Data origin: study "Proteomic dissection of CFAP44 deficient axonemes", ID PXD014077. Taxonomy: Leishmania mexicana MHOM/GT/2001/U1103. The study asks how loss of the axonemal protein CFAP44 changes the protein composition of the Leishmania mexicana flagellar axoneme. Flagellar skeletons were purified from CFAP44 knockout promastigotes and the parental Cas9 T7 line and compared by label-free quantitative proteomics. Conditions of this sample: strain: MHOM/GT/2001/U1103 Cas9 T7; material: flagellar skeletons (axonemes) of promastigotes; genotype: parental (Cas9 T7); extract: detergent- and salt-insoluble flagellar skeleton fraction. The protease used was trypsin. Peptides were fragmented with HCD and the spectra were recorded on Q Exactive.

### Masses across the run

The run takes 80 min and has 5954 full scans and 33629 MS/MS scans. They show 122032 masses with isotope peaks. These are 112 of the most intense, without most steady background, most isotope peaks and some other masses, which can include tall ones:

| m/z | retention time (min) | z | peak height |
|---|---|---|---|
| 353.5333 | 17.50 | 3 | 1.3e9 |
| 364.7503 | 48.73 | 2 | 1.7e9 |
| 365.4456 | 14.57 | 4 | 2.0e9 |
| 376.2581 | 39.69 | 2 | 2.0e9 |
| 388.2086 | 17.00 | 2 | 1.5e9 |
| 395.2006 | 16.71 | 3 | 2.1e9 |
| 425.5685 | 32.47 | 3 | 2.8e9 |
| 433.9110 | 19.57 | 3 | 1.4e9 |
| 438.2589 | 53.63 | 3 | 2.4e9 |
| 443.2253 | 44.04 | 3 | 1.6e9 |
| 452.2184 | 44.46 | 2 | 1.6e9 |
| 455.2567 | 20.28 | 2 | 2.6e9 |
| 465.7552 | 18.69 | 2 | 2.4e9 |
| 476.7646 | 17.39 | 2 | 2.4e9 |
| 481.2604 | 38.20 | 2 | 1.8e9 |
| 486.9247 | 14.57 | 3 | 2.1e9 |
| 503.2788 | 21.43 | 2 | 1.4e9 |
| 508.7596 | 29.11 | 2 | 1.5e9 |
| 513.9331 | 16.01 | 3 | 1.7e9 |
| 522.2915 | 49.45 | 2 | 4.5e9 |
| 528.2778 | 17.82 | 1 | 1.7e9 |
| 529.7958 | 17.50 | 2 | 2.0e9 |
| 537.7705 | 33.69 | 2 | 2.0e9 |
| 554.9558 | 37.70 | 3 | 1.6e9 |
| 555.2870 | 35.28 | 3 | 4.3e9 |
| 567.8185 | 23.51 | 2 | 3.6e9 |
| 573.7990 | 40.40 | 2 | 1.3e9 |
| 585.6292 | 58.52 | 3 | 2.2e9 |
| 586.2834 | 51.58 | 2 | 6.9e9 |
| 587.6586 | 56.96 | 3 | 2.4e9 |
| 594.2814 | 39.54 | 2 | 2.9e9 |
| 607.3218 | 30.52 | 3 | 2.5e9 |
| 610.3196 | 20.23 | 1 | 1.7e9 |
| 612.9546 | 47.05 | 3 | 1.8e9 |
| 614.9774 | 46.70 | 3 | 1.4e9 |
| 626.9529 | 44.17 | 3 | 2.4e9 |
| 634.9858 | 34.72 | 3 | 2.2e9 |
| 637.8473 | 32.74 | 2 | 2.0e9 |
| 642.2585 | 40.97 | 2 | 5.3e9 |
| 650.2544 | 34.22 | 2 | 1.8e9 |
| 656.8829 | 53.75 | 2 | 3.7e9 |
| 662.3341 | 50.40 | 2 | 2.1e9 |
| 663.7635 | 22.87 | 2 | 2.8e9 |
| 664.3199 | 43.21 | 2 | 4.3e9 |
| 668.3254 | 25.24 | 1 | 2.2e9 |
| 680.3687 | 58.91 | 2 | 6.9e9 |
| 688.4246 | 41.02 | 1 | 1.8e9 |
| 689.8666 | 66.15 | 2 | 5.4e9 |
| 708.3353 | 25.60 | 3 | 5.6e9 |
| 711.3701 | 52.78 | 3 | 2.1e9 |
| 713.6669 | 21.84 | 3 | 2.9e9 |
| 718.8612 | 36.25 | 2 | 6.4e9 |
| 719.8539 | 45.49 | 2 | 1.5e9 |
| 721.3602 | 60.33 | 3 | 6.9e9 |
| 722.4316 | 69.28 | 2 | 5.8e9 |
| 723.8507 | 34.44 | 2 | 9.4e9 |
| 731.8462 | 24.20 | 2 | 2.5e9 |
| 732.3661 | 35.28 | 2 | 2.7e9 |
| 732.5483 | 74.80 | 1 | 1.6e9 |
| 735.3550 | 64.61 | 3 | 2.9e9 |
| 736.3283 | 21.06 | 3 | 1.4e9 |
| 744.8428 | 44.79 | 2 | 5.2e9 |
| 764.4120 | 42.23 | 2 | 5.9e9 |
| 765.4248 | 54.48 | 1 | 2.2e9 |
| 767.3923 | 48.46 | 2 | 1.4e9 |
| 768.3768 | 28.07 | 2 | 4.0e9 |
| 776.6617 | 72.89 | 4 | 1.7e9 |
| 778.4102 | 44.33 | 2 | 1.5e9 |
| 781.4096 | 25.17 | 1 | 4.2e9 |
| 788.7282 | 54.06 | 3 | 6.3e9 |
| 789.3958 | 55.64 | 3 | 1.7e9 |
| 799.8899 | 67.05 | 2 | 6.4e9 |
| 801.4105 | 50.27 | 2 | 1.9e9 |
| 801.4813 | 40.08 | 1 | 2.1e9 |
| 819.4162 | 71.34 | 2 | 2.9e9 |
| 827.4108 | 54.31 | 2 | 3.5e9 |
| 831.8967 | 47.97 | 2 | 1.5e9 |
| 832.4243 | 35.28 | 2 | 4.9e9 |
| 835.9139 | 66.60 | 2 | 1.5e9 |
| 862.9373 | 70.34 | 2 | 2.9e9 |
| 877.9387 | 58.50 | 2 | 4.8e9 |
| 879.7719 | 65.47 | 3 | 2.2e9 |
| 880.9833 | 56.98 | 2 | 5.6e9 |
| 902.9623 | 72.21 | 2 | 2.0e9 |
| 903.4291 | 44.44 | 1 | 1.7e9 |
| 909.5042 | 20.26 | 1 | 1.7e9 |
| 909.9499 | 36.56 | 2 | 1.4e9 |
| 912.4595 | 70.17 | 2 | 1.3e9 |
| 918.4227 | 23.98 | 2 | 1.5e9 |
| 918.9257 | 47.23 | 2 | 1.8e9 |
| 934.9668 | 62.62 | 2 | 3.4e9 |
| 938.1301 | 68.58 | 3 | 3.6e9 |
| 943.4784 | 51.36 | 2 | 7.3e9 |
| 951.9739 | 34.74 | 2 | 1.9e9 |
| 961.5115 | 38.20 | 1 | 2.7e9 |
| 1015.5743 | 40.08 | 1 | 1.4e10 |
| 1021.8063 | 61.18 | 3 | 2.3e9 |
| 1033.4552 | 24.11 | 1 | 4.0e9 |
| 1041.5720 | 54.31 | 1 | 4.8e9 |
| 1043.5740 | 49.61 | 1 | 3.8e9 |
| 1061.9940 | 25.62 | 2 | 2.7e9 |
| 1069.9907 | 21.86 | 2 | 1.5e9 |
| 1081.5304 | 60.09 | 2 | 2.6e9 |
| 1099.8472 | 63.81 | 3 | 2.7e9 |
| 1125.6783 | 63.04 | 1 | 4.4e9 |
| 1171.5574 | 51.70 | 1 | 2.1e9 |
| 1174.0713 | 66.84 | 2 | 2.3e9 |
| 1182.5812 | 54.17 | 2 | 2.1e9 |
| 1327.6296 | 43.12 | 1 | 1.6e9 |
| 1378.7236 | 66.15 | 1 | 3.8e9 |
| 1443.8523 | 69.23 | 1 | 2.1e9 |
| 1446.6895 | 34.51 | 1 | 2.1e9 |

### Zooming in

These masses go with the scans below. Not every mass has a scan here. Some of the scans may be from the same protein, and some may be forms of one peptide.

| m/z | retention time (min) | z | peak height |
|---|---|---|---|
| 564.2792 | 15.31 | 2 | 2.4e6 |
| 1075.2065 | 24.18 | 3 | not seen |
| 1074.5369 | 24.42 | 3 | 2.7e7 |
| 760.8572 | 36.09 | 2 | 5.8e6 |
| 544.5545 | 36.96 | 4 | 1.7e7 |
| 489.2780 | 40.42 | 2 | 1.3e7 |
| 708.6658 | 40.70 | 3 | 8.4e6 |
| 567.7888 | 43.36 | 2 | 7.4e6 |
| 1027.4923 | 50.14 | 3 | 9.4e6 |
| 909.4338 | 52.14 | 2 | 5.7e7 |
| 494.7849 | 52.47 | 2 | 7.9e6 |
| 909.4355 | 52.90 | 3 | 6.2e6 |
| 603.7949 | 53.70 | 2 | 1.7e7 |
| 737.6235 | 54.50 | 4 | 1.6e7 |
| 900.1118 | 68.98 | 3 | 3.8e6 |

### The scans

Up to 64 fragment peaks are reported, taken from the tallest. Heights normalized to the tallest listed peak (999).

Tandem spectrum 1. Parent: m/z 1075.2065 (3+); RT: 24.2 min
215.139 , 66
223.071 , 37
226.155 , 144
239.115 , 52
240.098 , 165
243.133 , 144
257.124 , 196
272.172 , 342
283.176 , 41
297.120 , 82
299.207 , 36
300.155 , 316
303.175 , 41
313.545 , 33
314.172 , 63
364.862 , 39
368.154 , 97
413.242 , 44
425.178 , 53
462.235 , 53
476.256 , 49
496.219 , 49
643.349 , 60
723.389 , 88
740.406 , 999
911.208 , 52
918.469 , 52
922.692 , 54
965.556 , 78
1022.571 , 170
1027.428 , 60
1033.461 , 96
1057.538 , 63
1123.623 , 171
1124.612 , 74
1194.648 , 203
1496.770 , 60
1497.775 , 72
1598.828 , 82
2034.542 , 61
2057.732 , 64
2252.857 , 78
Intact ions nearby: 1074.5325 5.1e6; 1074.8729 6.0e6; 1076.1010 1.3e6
Top candidate: VAELEGQQQQQQQQTSGSAATGPKPPAATQR picked at isotope +3
Match probability: 80%
Annotation: int. EL-CO (215.139); int. PK (226.155); int. EL (243.133); int. QQ (257.124); int. GPK (283.176); b3 (300.155); y2 (303.175); int. AEL (314.172); b4 (413.242); y6 (643.349); y7-NH3 (723.389); y7 (740.406); y19-H2O++ (918.469); y9 (965.556); y10 (1022.571); y11 (1123.623); y12 (1194.648); y16 (1496.770); y16 isotope (1497.775)

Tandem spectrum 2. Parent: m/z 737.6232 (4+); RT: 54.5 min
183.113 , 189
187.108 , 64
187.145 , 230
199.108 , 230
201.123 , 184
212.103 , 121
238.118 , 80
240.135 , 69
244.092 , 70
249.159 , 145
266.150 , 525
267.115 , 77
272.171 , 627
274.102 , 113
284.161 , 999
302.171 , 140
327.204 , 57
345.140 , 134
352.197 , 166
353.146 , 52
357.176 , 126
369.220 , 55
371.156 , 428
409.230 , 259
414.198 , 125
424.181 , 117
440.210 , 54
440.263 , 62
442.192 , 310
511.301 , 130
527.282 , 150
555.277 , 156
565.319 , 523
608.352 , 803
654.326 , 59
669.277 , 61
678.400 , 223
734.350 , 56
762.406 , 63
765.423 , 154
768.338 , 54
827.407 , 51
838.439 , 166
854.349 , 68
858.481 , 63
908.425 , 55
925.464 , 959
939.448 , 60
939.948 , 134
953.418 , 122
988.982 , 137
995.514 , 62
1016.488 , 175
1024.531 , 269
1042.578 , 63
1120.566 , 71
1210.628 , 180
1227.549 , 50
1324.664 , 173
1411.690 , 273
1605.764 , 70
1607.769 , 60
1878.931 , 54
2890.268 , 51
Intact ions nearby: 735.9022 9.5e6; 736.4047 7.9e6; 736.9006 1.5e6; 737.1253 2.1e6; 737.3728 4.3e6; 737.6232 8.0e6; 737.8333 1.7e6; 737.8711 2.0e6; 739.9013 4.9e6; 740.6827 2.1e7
Top candidate: LSTLPTGDAIVSGQGHSNWVSC[Carbamidomethyl]IGVHPR picked at isotope +2
Match probability: 99%
Annotation: b2-H2O (183.113); int. VS (187.108); int. PT (199.108); b2 (201.123); int. GDA (244.092); y2 (272.171); int. TGD (274.102); b3-H2O (284.161); b3 (302.171); int. TGDA (345.140); int. GDAI (357.176); int. PTGD (371.156); y3 (409.230); int. PTGDA (442.192); int. PTGDAI (555.277); y5 (565.319); y11-NH3++ (654.326); y6 (678.400); y7 (838.439); y8-NH3 (908.425); y8 (925.464); y17++ (939.448); y17++ isotope (939.948); y18++ (988.982); y9 (1024.531); y10 (1210.628); y11 (1324.664); y12 (1411.690); y14 (1605.764)

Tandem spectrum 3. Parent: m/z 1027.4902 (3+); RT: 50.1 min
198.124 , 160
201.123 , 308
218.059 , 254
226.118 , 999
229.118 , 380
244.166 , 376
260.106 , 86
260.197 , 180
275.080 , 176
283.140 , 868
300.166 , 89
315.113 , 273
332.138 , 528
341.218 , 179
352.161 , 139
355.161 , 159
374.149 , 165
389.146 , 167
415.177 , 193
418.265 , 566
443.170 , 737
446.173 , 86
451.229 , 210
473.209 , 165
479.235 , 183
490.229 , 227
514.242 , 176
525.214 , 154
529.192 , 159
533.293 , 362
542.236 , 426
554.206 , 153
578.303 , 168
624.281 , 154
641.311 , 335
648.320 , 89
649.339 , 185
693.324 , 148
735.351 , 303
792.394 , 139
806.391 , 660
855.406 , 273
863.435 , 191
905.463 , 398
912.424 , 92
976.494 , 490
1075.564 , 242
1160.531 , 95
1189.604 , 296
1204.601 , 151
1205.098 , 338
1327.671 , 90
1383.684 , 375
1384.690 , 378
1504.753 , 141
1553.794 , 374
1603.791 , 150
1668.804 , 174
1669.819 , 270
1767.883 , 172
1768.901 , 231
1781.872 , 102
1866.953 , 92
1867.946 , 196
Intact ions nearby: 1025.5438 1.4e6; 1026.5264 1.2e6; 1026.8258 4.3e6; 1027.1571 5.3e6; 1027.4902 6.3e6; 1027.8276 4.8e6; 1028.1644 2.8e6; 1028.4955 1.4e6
Top candidate: VEC[Carbamidomethyl]GPQPANC[Carbamidomethyl]VVVDGIGHNVAVASDDGTIK picked at isotope +2
Match probability: 40%
Not ruled out: VEC[Carbamidomethyl]GPQPAN[Deamidated]C[Carbamidomethyl]VVVDGIGHNVAVASDDGTIK picked at isotope +1 40%; VEC[Carbamidomethyl]GPQ[Deamidated]PANC[Carbamidomethyl]VVVDGIGHNVAVASDDGTIK picked at isotope +1 15%
Deamidation and a 13C precursor both add about 1 Da.
Annotation (first sequence): a2 (201.123); b2 (229.118); y2 (260.197); int. GPQ (283.140); int. C[Carbamidomethyl]GP (315.113); int. VAVA (341.218); int. NC[Carbamidomethyl]V (374.149); b3 (389.146); y4 (418.265); int. C[Carbamidomethyl]GPQ (443.170); b4 (446.173); b5-H2O (525.214); y5 (533.293); int. PANC[Carbamidomethyl]V (542.236); int. PANC[Carbamidomethyl]VV (641.311); y6 (648.320); y7 (735.351); y8 (806.391); y9 (905.463); y10 (976.494); y11 (1075.564); y12 (1189.604); y24++ (1204.601); y24++ isotope (1205.098); y14 (1383.684); y14 isotope (1384.690); y16 (1553.794); y17 (1668.804); y17 isotope (1669.819); y18 (1767.883); y18 isotope (1768.901); y19 (1866.953); y19 isotope (1867.946)

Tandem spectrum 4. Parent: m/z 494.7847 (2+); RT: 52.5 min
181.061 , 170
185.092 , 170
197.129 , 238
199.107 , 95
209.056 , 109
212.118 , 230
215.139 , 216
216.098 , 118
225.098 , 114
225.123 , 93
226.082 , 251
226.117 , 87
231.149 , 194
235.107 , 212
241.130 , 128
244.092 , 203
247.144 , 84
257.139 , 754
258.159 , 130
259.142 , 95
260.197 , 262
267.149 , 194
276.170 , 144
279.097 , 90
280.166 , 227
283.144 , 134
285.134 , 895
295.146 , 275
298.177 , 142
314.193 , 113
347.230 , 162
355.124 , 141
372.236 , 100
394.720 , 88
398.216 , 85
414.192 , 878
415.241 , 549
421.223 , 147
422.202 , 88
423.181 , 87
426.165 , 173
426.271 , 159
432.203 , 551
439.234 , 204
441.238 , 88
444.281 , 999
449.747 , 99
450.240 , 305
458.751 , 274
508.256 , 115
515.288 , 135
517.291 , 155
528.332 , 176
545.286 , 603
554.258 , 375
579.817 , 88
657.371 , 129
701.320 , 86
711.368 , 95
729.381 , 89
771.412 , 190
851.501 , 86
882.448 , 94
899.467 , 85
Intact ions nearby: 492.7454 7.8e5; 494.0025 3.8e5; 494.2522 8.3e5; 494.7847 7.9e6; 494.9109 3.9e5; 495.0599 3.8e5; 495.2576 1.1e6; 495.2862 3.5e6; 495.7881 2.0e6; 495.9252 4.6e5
Top candidate: HFFIPSLK
Match probability: 99%
Annotation: a2 (257.139); y2 (260.197); int. IPS-H2O (280.166); b2 (285.134); int. IPS (298.177); y3 (347.230); b3-H2O (414.192); y4-H2O (426.271); b3 (432.203); y4 (444.281); a4 (517.291); b4 (545.286); y7 (851.501)

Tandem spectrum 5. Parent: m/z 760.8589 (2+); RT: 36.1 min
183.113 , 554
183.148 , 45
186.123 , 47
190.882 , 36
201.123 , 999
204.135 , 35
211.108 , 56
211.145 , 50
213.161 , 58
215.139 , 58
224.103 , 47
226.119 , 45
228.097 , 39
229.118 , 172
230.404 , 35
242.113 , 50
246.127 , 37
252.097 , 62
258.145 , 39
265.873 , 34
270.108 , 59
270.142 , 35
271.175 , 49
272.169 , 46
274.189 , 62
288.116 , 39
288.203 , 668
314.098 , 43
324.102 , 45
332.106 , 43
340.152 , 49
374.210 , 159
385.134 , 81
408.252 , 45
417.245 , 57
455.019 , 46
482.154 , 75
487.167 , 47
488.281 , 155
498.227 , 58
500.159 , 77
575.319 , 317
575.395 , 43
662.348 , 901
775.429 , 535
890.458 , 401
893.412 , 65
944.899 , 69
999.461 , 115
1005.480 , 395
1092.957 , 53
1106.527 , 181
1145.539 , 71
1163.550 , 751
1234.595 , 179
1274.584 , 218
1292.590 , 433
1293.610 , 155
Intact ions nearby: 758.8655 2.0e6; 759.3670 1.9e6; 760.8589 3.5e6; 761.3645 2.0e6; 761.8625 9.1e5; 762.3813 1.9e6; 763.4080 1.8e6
Top candidate: EVEGTDDLSSAELR
Match probability: 99%
Annotation: a2 (201.123); b2-H2O (211.108); b2 (229.118); int. EGT-H2O (270.108); y2-NH3 (271.175); int. EGT (288.116); y2 (288.203); int. TDD-H2O (314.098); int. TDD (332.106); b3-H2O (340.152); y3 (417.245); y4 (488.281); b5-H2O (498.227); y5 (575.319); y6 (662.348); y7 (775.429); y8 (890.458); y9 (1005.480); y10 (1106.527); y11-H2O (1145.539); y11 (1163.550); y12-H2O (1274.584); y12 (1292.590)

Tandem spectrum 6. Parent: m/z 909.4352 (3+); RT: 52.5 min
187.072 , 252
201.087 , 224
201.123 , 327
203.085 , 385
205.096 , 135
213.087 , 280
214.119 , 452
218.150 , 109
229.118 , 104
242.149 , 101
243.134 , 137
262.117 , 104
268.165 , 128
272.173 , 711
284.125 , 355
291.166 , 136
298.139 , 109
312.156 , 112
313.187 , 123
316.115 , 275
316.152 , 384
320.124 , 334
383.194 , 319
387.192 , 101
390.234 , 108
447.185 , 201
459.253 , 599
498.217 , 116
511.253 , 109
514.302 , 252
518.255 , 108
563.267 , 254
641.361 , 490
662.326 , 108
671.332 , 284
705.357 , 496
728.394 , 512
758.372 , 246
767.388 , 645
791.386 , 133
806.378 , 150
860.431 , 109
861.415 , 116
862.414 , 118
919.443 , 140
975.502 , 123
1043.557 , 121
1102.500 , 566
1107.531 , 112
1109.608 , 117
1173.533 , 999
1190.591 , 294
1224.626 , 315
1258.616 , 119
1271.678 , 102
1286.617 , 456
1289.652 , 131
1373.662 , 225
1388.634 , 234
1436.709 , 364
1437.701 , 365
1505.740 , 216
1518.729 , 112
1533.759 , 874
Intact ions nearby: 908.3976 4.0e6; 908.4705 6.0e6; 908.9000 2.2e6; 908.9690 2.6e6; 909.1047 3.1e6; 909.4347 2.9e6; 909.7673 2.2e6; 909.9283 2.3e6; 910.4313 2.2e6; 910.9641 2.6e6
Top candidate: TVDAEADGFVWPPDDRPQPPGSTAAK picked at isotope +2
Match probability: 90%
Annotation: b2 (201.123); y2 (218.150); b3-H2O (298.139); int. DAE (316.115); b3 (316.152); int. DGF (320.124); b4 (387.192); y4 (390.234); y5-H2O (459.253); b5-H2O (498.217); int. PPGSTA (511.253); y8 (728.394); y15-H2O++ (758.372); y15++ (767.388); y16++ (860.431); y11 (1109.608); b11-H2O (1173.533); y12 (1224.626); y14 (1436.709); y14 isotope (1437.701); y15 (1533.759)

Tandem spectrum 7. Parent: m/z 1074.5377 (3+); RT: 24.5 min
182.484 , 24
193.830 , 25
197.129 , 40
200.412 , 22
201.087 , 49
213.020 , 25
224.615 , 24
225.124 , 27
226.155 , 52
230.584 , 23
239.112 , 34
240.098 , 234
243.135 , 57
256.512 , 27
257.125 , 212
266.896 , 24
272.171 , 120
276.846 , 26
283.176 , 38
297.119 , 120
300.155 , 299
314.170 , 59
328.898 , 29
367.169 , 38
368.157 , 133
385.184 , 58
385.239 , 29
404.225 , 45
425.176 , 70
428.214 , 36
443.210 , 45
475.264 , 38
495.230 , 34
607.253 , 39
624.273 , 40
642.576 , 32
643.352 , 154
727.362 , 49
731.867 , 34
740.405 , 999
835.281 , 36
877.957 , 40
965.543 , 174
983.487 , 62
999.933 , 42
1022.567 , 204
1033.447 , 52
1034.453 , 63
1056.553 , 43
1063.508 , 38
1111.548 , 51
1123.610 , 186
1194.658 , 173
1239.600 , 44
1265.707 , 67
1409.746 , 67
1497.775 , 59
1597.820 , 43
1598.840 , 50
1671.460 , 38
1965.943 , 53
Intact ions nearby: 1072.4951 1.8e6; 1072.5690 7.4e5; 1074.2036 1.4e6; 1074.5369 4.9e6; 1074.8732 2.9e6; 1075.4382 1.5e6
Top candidate: VAELEGQQQQQQQQTSGSAATGPKPPAATQR picked at isotope +1
Match probability: 95%
Annotation: int. AE (201.087); int. EL-H2O (225.124); int. PK (226.155); int. EL (243.135); int. QQ (257.125); int. GPK (283.176); b3 (300.155); int. AEL (314.170); int. QQQ (385.184); y3 (404.225); int. LEGQ (428.214); y4 (475.264); y6 (643.352); b7 (727.362); y7 (740.405); y9 (965.543); b9 (983.487); y10 (1022.567); b10 (1111.548); y11 (1123.610); y12 (1194.658); b11 (1239.600); y13 (1265.707); y15 (1409.746); y17 (1597.820)

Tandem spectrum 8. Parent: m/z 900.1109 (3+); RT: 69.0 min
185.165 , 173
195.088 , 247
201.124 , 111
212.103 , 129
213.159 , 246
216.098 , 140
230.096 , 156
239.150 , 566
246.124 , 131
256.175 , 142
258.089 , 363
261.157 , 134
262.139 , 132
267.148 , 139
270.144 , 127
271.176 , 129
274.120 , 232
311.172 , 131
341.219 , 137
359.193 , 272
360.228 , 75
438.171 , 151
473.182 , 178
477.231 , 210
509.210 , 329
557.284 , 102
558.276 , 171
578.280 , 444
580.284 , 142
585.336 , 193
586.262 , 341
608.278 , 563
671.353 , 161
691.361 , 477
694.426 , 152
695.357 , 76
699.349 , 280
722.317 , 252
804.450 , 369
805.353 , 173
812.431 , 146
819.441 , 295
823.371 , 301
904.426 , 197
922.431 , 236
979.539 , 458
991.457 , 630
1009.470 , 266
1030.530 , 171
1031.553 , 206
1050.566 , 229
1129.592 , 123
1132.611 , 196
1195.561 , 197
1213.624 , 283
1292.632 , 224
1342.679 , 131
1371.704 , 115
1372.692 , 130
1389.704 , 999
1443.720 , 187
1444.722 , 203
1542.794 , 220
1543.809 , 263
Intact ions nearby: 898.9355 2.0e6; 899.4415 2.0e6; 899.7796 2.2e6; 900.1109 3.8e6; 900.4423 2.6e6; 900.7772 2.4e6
Top candidate: GHQDAVNTVSWLPC[Carbamidomethyl]TNLLLTGSADK picked at isotope +1
Match probability: 99%
Annotation: b2 (195.088); int. TV (201.124); int. NT (216.098); int. PC[Carbamidomethyl]-CO (230.096); int. SW-CO (246.124); int. PC[Carbamidomethyl] (258.089); y2 (262.139); int. SW (274.120); int. NLL (341.219); int. LTGS (359.193); b4 (438.171); int. PC[Carbamidomethyl]TN (473.182); y5 (477.231); b5 (509.210); y6 (578.280); a6 (580.284); int. PC[Carbamidomethyl]TNL (586.262); b6 (608.278); y7 (691.361); y13++ (695.357); int. PC[Carbamidomethyl]TNLL (699.349); b7 (722.317); y8 (804.450); b8-H2O (805.353); b8 (823.371); b9-H2O (904.426); b9 (922.431); b10-H2O (991.457); b10 (1009.470); y10 (1031.553); y11 (1132.611); b11 (1195.561); y12 (1292.632); y13-H2O (1371.704); y13-NH3 (1372.692); y13 (1389.704)

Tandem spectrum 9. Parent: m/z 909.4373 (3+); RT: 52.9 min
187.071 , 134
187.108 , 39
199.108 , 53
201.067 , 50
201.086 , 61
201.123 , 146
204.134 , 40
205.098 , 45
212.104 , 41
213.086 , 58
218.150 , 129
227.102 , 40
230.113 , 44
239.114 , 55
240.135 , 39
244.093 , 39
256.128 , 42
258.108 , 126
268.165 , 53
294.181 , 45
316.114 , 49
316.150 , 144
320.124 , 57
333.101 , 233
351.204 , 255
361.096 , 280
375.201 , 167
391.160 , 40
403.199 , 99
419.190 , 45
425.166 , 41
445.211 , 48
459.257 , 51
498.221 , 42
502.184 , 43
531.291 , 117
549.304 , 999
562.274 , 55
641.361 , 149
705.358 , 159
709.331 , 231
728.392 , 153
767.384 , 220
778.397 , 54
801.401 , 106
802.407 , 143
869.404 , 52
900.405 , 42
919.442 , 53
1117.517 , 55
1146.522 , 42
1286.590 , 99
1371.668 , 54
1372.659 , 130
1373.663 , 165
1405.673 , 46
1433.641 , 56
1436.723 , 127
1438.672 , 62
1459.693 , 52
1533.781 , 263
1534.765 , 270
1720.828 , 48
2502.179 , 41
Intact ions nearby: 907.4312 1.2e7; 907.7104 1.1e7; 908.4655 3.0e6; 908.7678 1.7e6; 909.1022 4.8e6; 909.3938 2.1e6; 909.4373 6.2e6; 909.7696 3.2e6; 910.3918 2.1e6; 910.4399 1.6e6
Top candidate: TVDAEADGFVWPPDDRPQPPGSTAAK picked at isotope +2
Match probability: 60%
Annotation: y4-NH3++ (187.108); b2 (201.123); y2 (218.150); b3 (316.150); y5-H2O (459.257); b5-H2O (498.221); y8 (728.392); y15++ (767.384); y14 (1436.723)

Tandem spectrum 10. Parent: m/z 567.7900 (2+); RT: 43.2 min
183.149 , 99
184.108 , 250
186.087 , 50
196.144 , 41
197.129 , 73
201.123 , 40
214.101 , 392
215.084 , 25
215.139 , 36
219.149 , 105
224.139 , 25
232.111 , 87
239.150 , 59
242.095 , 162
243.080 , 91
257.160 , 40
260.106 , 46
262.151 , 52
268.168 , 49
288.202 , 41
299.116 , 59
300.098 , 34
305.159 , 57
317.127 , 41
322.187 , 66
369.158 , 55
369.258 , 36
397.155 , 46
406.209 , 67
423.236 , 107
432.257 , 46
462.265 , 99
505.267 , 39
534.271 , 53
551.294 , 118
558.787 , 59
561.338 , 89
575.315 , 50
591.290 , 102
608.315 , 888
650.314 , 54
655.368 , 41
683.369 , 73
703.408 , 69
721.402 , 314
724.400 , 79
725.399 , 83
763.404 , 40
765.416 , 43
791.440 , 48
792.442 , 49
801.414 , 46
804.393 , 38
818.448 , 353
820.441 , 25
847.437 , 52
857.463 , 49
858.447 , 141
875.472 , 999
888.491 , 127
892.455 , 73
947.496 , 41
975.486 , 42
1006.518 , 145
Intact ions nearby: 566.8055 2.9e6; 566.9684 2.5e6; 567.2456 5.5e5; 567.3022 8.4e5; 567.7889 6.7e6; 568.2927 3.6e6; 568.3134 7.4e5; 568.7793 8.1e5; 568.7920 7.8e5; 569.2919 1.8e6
Top candidate: QMGPLGQTFR
Match probability: 99%
Annotation: int. GQ (186.087); a2 (232.111); b2-H2O (242.095); b2-NH3 (243.080); b2 (260.106); b3-H2O (299.116); b3-NH3 (300.098); y2-NH3 (305.159); b3 (317.127); y2 (322.187); b4-NH3 (397.155); y3-NH3 (406.209); y3 (423.236); y4-NH3 (534.271); y4 (551.294); parent-H2O++ (558.787); y5-NH3 (591.290); y5 (608.315); y6 (721.402); y7 (818.448); y8-H2O (857.463); y8-NH3 (858.447); y8 (875.472); y9 (1006.518)

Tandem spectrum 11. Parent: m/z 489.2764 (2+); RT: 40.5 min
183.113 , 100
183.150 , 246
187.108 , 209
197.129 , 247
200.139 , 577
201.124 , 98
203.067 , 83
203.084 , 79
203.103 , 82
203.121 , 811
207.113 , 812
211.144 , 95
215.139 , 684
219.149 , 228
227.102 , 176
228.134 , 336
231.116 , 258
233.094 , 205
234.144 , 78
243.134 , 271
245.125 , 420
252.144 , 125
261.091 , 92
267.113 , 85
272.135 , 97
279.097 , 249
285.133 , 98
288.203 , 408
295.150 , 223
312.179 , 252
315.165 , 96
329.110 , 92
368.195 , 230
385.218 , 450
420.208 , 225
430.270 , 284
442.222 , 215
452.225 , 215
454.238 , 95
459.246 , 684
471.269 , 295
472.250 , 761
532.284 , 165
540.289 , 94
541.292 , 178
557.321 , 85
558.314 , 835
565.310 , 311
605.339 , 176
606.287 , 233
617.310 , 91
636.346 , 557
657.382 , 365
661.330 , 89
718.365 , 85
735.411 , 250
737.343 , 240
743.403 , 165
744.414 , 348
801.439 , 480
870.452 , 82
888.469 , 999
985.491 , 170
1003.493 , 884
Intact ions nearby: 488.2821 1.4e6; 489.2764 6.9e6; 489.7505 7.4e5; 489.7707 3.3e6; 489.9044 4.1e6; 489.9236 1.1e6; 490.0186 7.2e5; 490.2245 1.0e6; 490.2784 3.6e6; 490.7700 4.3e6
Top candidate: ELVALYNR
Match probability: 90%
Annotation: a2 (215.139); b2 (243.134); y2-NH3 (272.135); y3 (452.225); y4 (565.310); y5 (636.346); y6 (735.411)

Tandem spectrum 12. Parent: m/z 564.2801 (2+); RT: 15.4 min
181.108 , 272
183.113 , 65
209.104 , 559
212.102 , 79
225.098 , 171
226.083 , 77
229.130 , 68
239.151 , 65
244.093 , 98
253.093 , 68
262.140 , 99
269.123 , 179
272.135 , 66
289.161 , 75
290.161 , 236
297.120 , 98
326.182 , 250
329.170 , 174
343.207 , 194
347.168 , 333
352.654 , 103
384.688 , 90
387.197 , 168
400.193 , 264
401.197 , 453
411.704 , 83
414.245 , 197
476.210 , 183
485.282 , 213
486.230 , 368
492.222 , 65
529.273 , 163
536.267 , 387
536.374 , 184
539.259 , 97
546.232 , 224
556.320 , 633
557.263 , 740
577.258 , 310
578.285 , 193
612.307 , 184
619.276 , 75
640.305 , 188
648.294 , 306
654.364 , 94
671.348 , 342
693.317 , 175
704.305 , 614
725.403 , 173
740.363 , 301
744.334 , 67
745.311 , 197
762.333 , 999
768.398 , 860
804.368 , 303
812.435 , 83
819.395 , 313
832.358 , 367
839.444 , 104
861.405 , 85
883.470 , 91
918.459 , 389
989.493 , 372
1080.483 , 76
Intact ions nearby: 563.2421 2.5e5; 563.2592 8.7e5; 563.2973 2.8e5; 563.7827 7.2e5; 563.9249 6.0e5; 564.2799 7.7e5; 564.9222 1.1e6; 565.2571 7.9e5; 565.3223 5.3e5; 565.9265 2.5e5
Top candidate: TGSNPDAAAPAR
Match probability: 90%
Annotation: y2-NH3 (229.130); y3-NH3 (326.182); y3 (343.207); y4 (414.245); y5 (485.282); y6 (556.320); y7 (671.348); y8 (768.398)

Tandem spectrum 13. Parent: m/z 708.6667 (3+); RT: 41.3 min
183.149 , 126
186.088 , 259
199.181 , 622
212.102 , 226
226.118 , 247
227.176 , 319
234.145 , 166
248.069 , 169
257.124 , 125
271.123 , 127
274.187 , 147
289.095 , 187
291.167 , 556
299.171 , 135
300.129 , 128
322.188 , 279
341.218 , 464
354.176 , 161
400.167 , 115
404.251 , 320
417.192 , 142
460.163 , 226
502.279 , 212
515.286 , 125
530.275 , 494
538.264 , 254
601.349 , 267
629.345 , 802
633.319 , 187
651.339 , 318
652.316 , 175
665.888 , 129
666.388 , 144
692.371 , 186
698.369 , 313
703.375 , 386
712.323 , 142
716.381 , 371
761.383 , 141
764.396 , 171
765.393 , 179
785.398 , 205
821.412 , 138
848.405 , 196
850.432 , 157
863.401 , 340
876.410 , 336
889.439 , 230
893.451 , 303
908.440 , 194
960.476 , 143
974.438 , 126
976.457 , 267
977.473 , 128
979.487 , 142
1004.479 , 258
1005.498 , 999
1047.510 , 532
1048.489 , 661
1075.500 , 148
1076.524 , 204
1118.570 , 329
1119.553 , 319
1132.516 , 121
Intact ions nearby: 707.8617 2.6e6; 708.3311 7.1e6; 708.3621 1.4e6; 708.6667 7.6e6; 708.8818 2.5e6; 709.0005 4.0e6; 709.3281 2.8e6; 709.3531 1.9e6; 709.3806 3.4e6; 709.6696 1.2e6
Top candidate: unidentified

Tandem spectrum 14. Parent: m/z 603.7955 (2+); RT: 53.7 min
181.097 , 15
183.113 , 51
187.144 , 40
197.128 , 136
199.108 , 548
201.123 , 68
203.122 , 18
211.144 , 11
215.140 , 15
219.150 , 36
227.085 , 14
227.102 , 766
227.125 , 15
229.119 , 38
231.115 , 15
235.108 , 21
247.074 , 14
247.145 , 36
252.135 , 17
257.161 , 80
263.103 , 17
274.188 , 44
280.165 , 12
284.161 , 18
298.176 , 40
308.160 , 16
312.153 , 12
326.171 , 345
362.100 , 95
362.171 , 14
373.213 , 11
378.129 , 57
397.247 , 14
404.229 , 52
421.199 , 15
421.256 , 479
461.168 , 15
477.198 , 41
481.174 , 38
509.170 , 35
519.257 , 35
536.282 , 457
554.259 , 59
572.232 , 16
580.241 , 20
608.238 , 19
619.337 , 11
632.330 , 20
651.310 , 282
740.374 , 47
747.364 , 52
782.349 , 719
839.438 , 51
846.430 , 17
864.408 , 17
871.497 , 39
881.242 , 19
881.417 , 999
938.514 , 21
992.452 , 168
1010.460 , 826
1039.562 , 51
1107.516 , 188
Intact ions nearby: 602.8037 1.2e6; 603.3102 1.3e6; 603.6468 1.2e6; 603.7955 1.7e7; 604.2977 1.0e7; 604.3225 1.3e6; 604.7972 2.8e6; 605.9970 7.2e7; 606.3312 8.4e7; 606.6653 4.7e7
Top candidate: VPEVMDDFVR
Match probability: 99%
Annotation: b2 (197.128); int. PE-CO (199.108); int. EV-CO (201.123); int. VM-CO (203.122); int. FV-CO (219.150); int. PE (227.102); int. EV (229.119); int. VM (231.115); int. DF-CO (235.108); int. MD (247.074); int. FV (247.145); y2-NH3 (257.161); int. DF (263.103); y2 (274.188); a3 (298.176); b3-H2O (308.160); b3 (326.171); int. MDD (362.100); int. DFV (362.171); int. DDF (378.129); y3-NH3 (404.229); y3 (421.256); int. VMDD (461.168); int. DDFV (477.198); int. MDDF (509.170); y4-NH3 (519.257); y4 (536.282); y9++ (554.259); y5 (651.310); y6 (782.349); y7 (881.417); y8-H2O (992.452); y8 (1010.460); y9 (1107.516)

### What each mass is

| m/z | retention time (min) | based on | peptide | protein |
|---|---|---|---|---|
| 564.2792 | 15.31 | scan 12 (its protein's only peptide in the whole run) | TGSNPDAAAPAR | Monocarboxylate transporter-like protein (E9AKF4) (rests on one peptide) |
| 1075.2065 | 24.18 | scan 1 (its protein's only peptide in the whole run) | VAELEGQQQQQQQQTSGSAATGPKPPAATQR picked at isotope +3 (uncertain) | Uncharacterized protein (E9ARI4), if the peptide is right (rests on one peptide) |
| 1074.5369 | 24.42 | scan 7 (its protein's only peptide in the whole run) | VAELEGQQQQQQQQTSGSAATGPKPPAATQR picked at isotope +1 | Uncharacterized protein (E9ARI4) (rests on one peptide) |
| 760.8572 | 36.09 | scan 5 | EVEGTDDLSSAELR | V-type proton ATPase subunit C (E9ARJ3) |
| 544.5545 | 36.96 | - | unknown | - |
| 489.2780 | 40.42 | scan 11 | ELVALYNR | V-type proton ATPase subunit C (E9ARJ3) |
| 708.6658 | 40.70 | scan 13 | unknown | - |
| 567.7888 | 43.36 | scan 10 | QMGPLGQTFR | V-type proton ATPase subunit C (E9ARJ3) |
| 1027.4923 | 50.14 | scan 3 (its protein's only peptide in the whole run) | VEC[Carbamidomethyl]GPQPANC[Carbamidomethyl]VVVDGIGHNVAVASDDGTIK picked at isotope +2 (uncertain) | Uncharacterized protein (E9ARI4) (rests on one peptide) |
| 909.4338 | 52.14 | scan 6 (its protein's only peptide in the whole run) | TVDAEADGFVWPPDDRPQPPGSTAAK picked at isotope +2 | Uncharacterized protein (E9ARI4) (rests on one peptide) |
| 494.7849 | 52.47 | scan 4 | HFFIPSLK | V-type proton ATPase subunit C (E9ARJ3) |
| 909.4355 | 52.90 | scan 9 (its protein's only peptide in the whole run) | TVDAEADGFVWPPDDRPQPPGSTAAK picked at isotope +2 (uncertain) | Uncharacterized protein (E9ARI4), if the peptide is right (rests on one peptide) |
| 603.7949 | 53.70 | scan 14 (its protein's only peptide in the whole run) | VPEVMDDFVR | Uncharacterized protein (E9ARI4) (rests on one peptide) |
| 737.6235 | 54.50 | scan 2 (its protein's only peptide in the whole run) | LSTLPTGDAIVSGQGHSNWVSC[Carbamidomethyl]IGVHPR picked at isotope +2 | Uncharacterized protein (E9ARI4) (rests on one peptide) |
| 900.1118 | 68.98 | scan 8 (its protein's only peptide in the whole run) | GHQDAVNTVSWLPC[Carbamidomethyl]TNLLLTGSADK picked at isotope +1 | Uncharacterized protein (E9ARI4) (rests on one peptide) |

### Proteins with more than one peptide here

- Scans 2, 3, 6, 7, 8 and 14: 6 peptides of Uncharacterized protein (LMXM_18_0470, E9ARI4). These scans cover residues 63-72, 223-253, 285-310, 369-396, 467-491 and 550-579 of its 624 residues. Scans 1 and 9 may belong here too.
- Scans 4, 5, 10 and 11: 4 peptides of V-type proton ATPase subunit C (LMXM_18_0560, E9ARJ3). These scans cover residues 31-48, 174-181 and 260-273 of its 380 residues.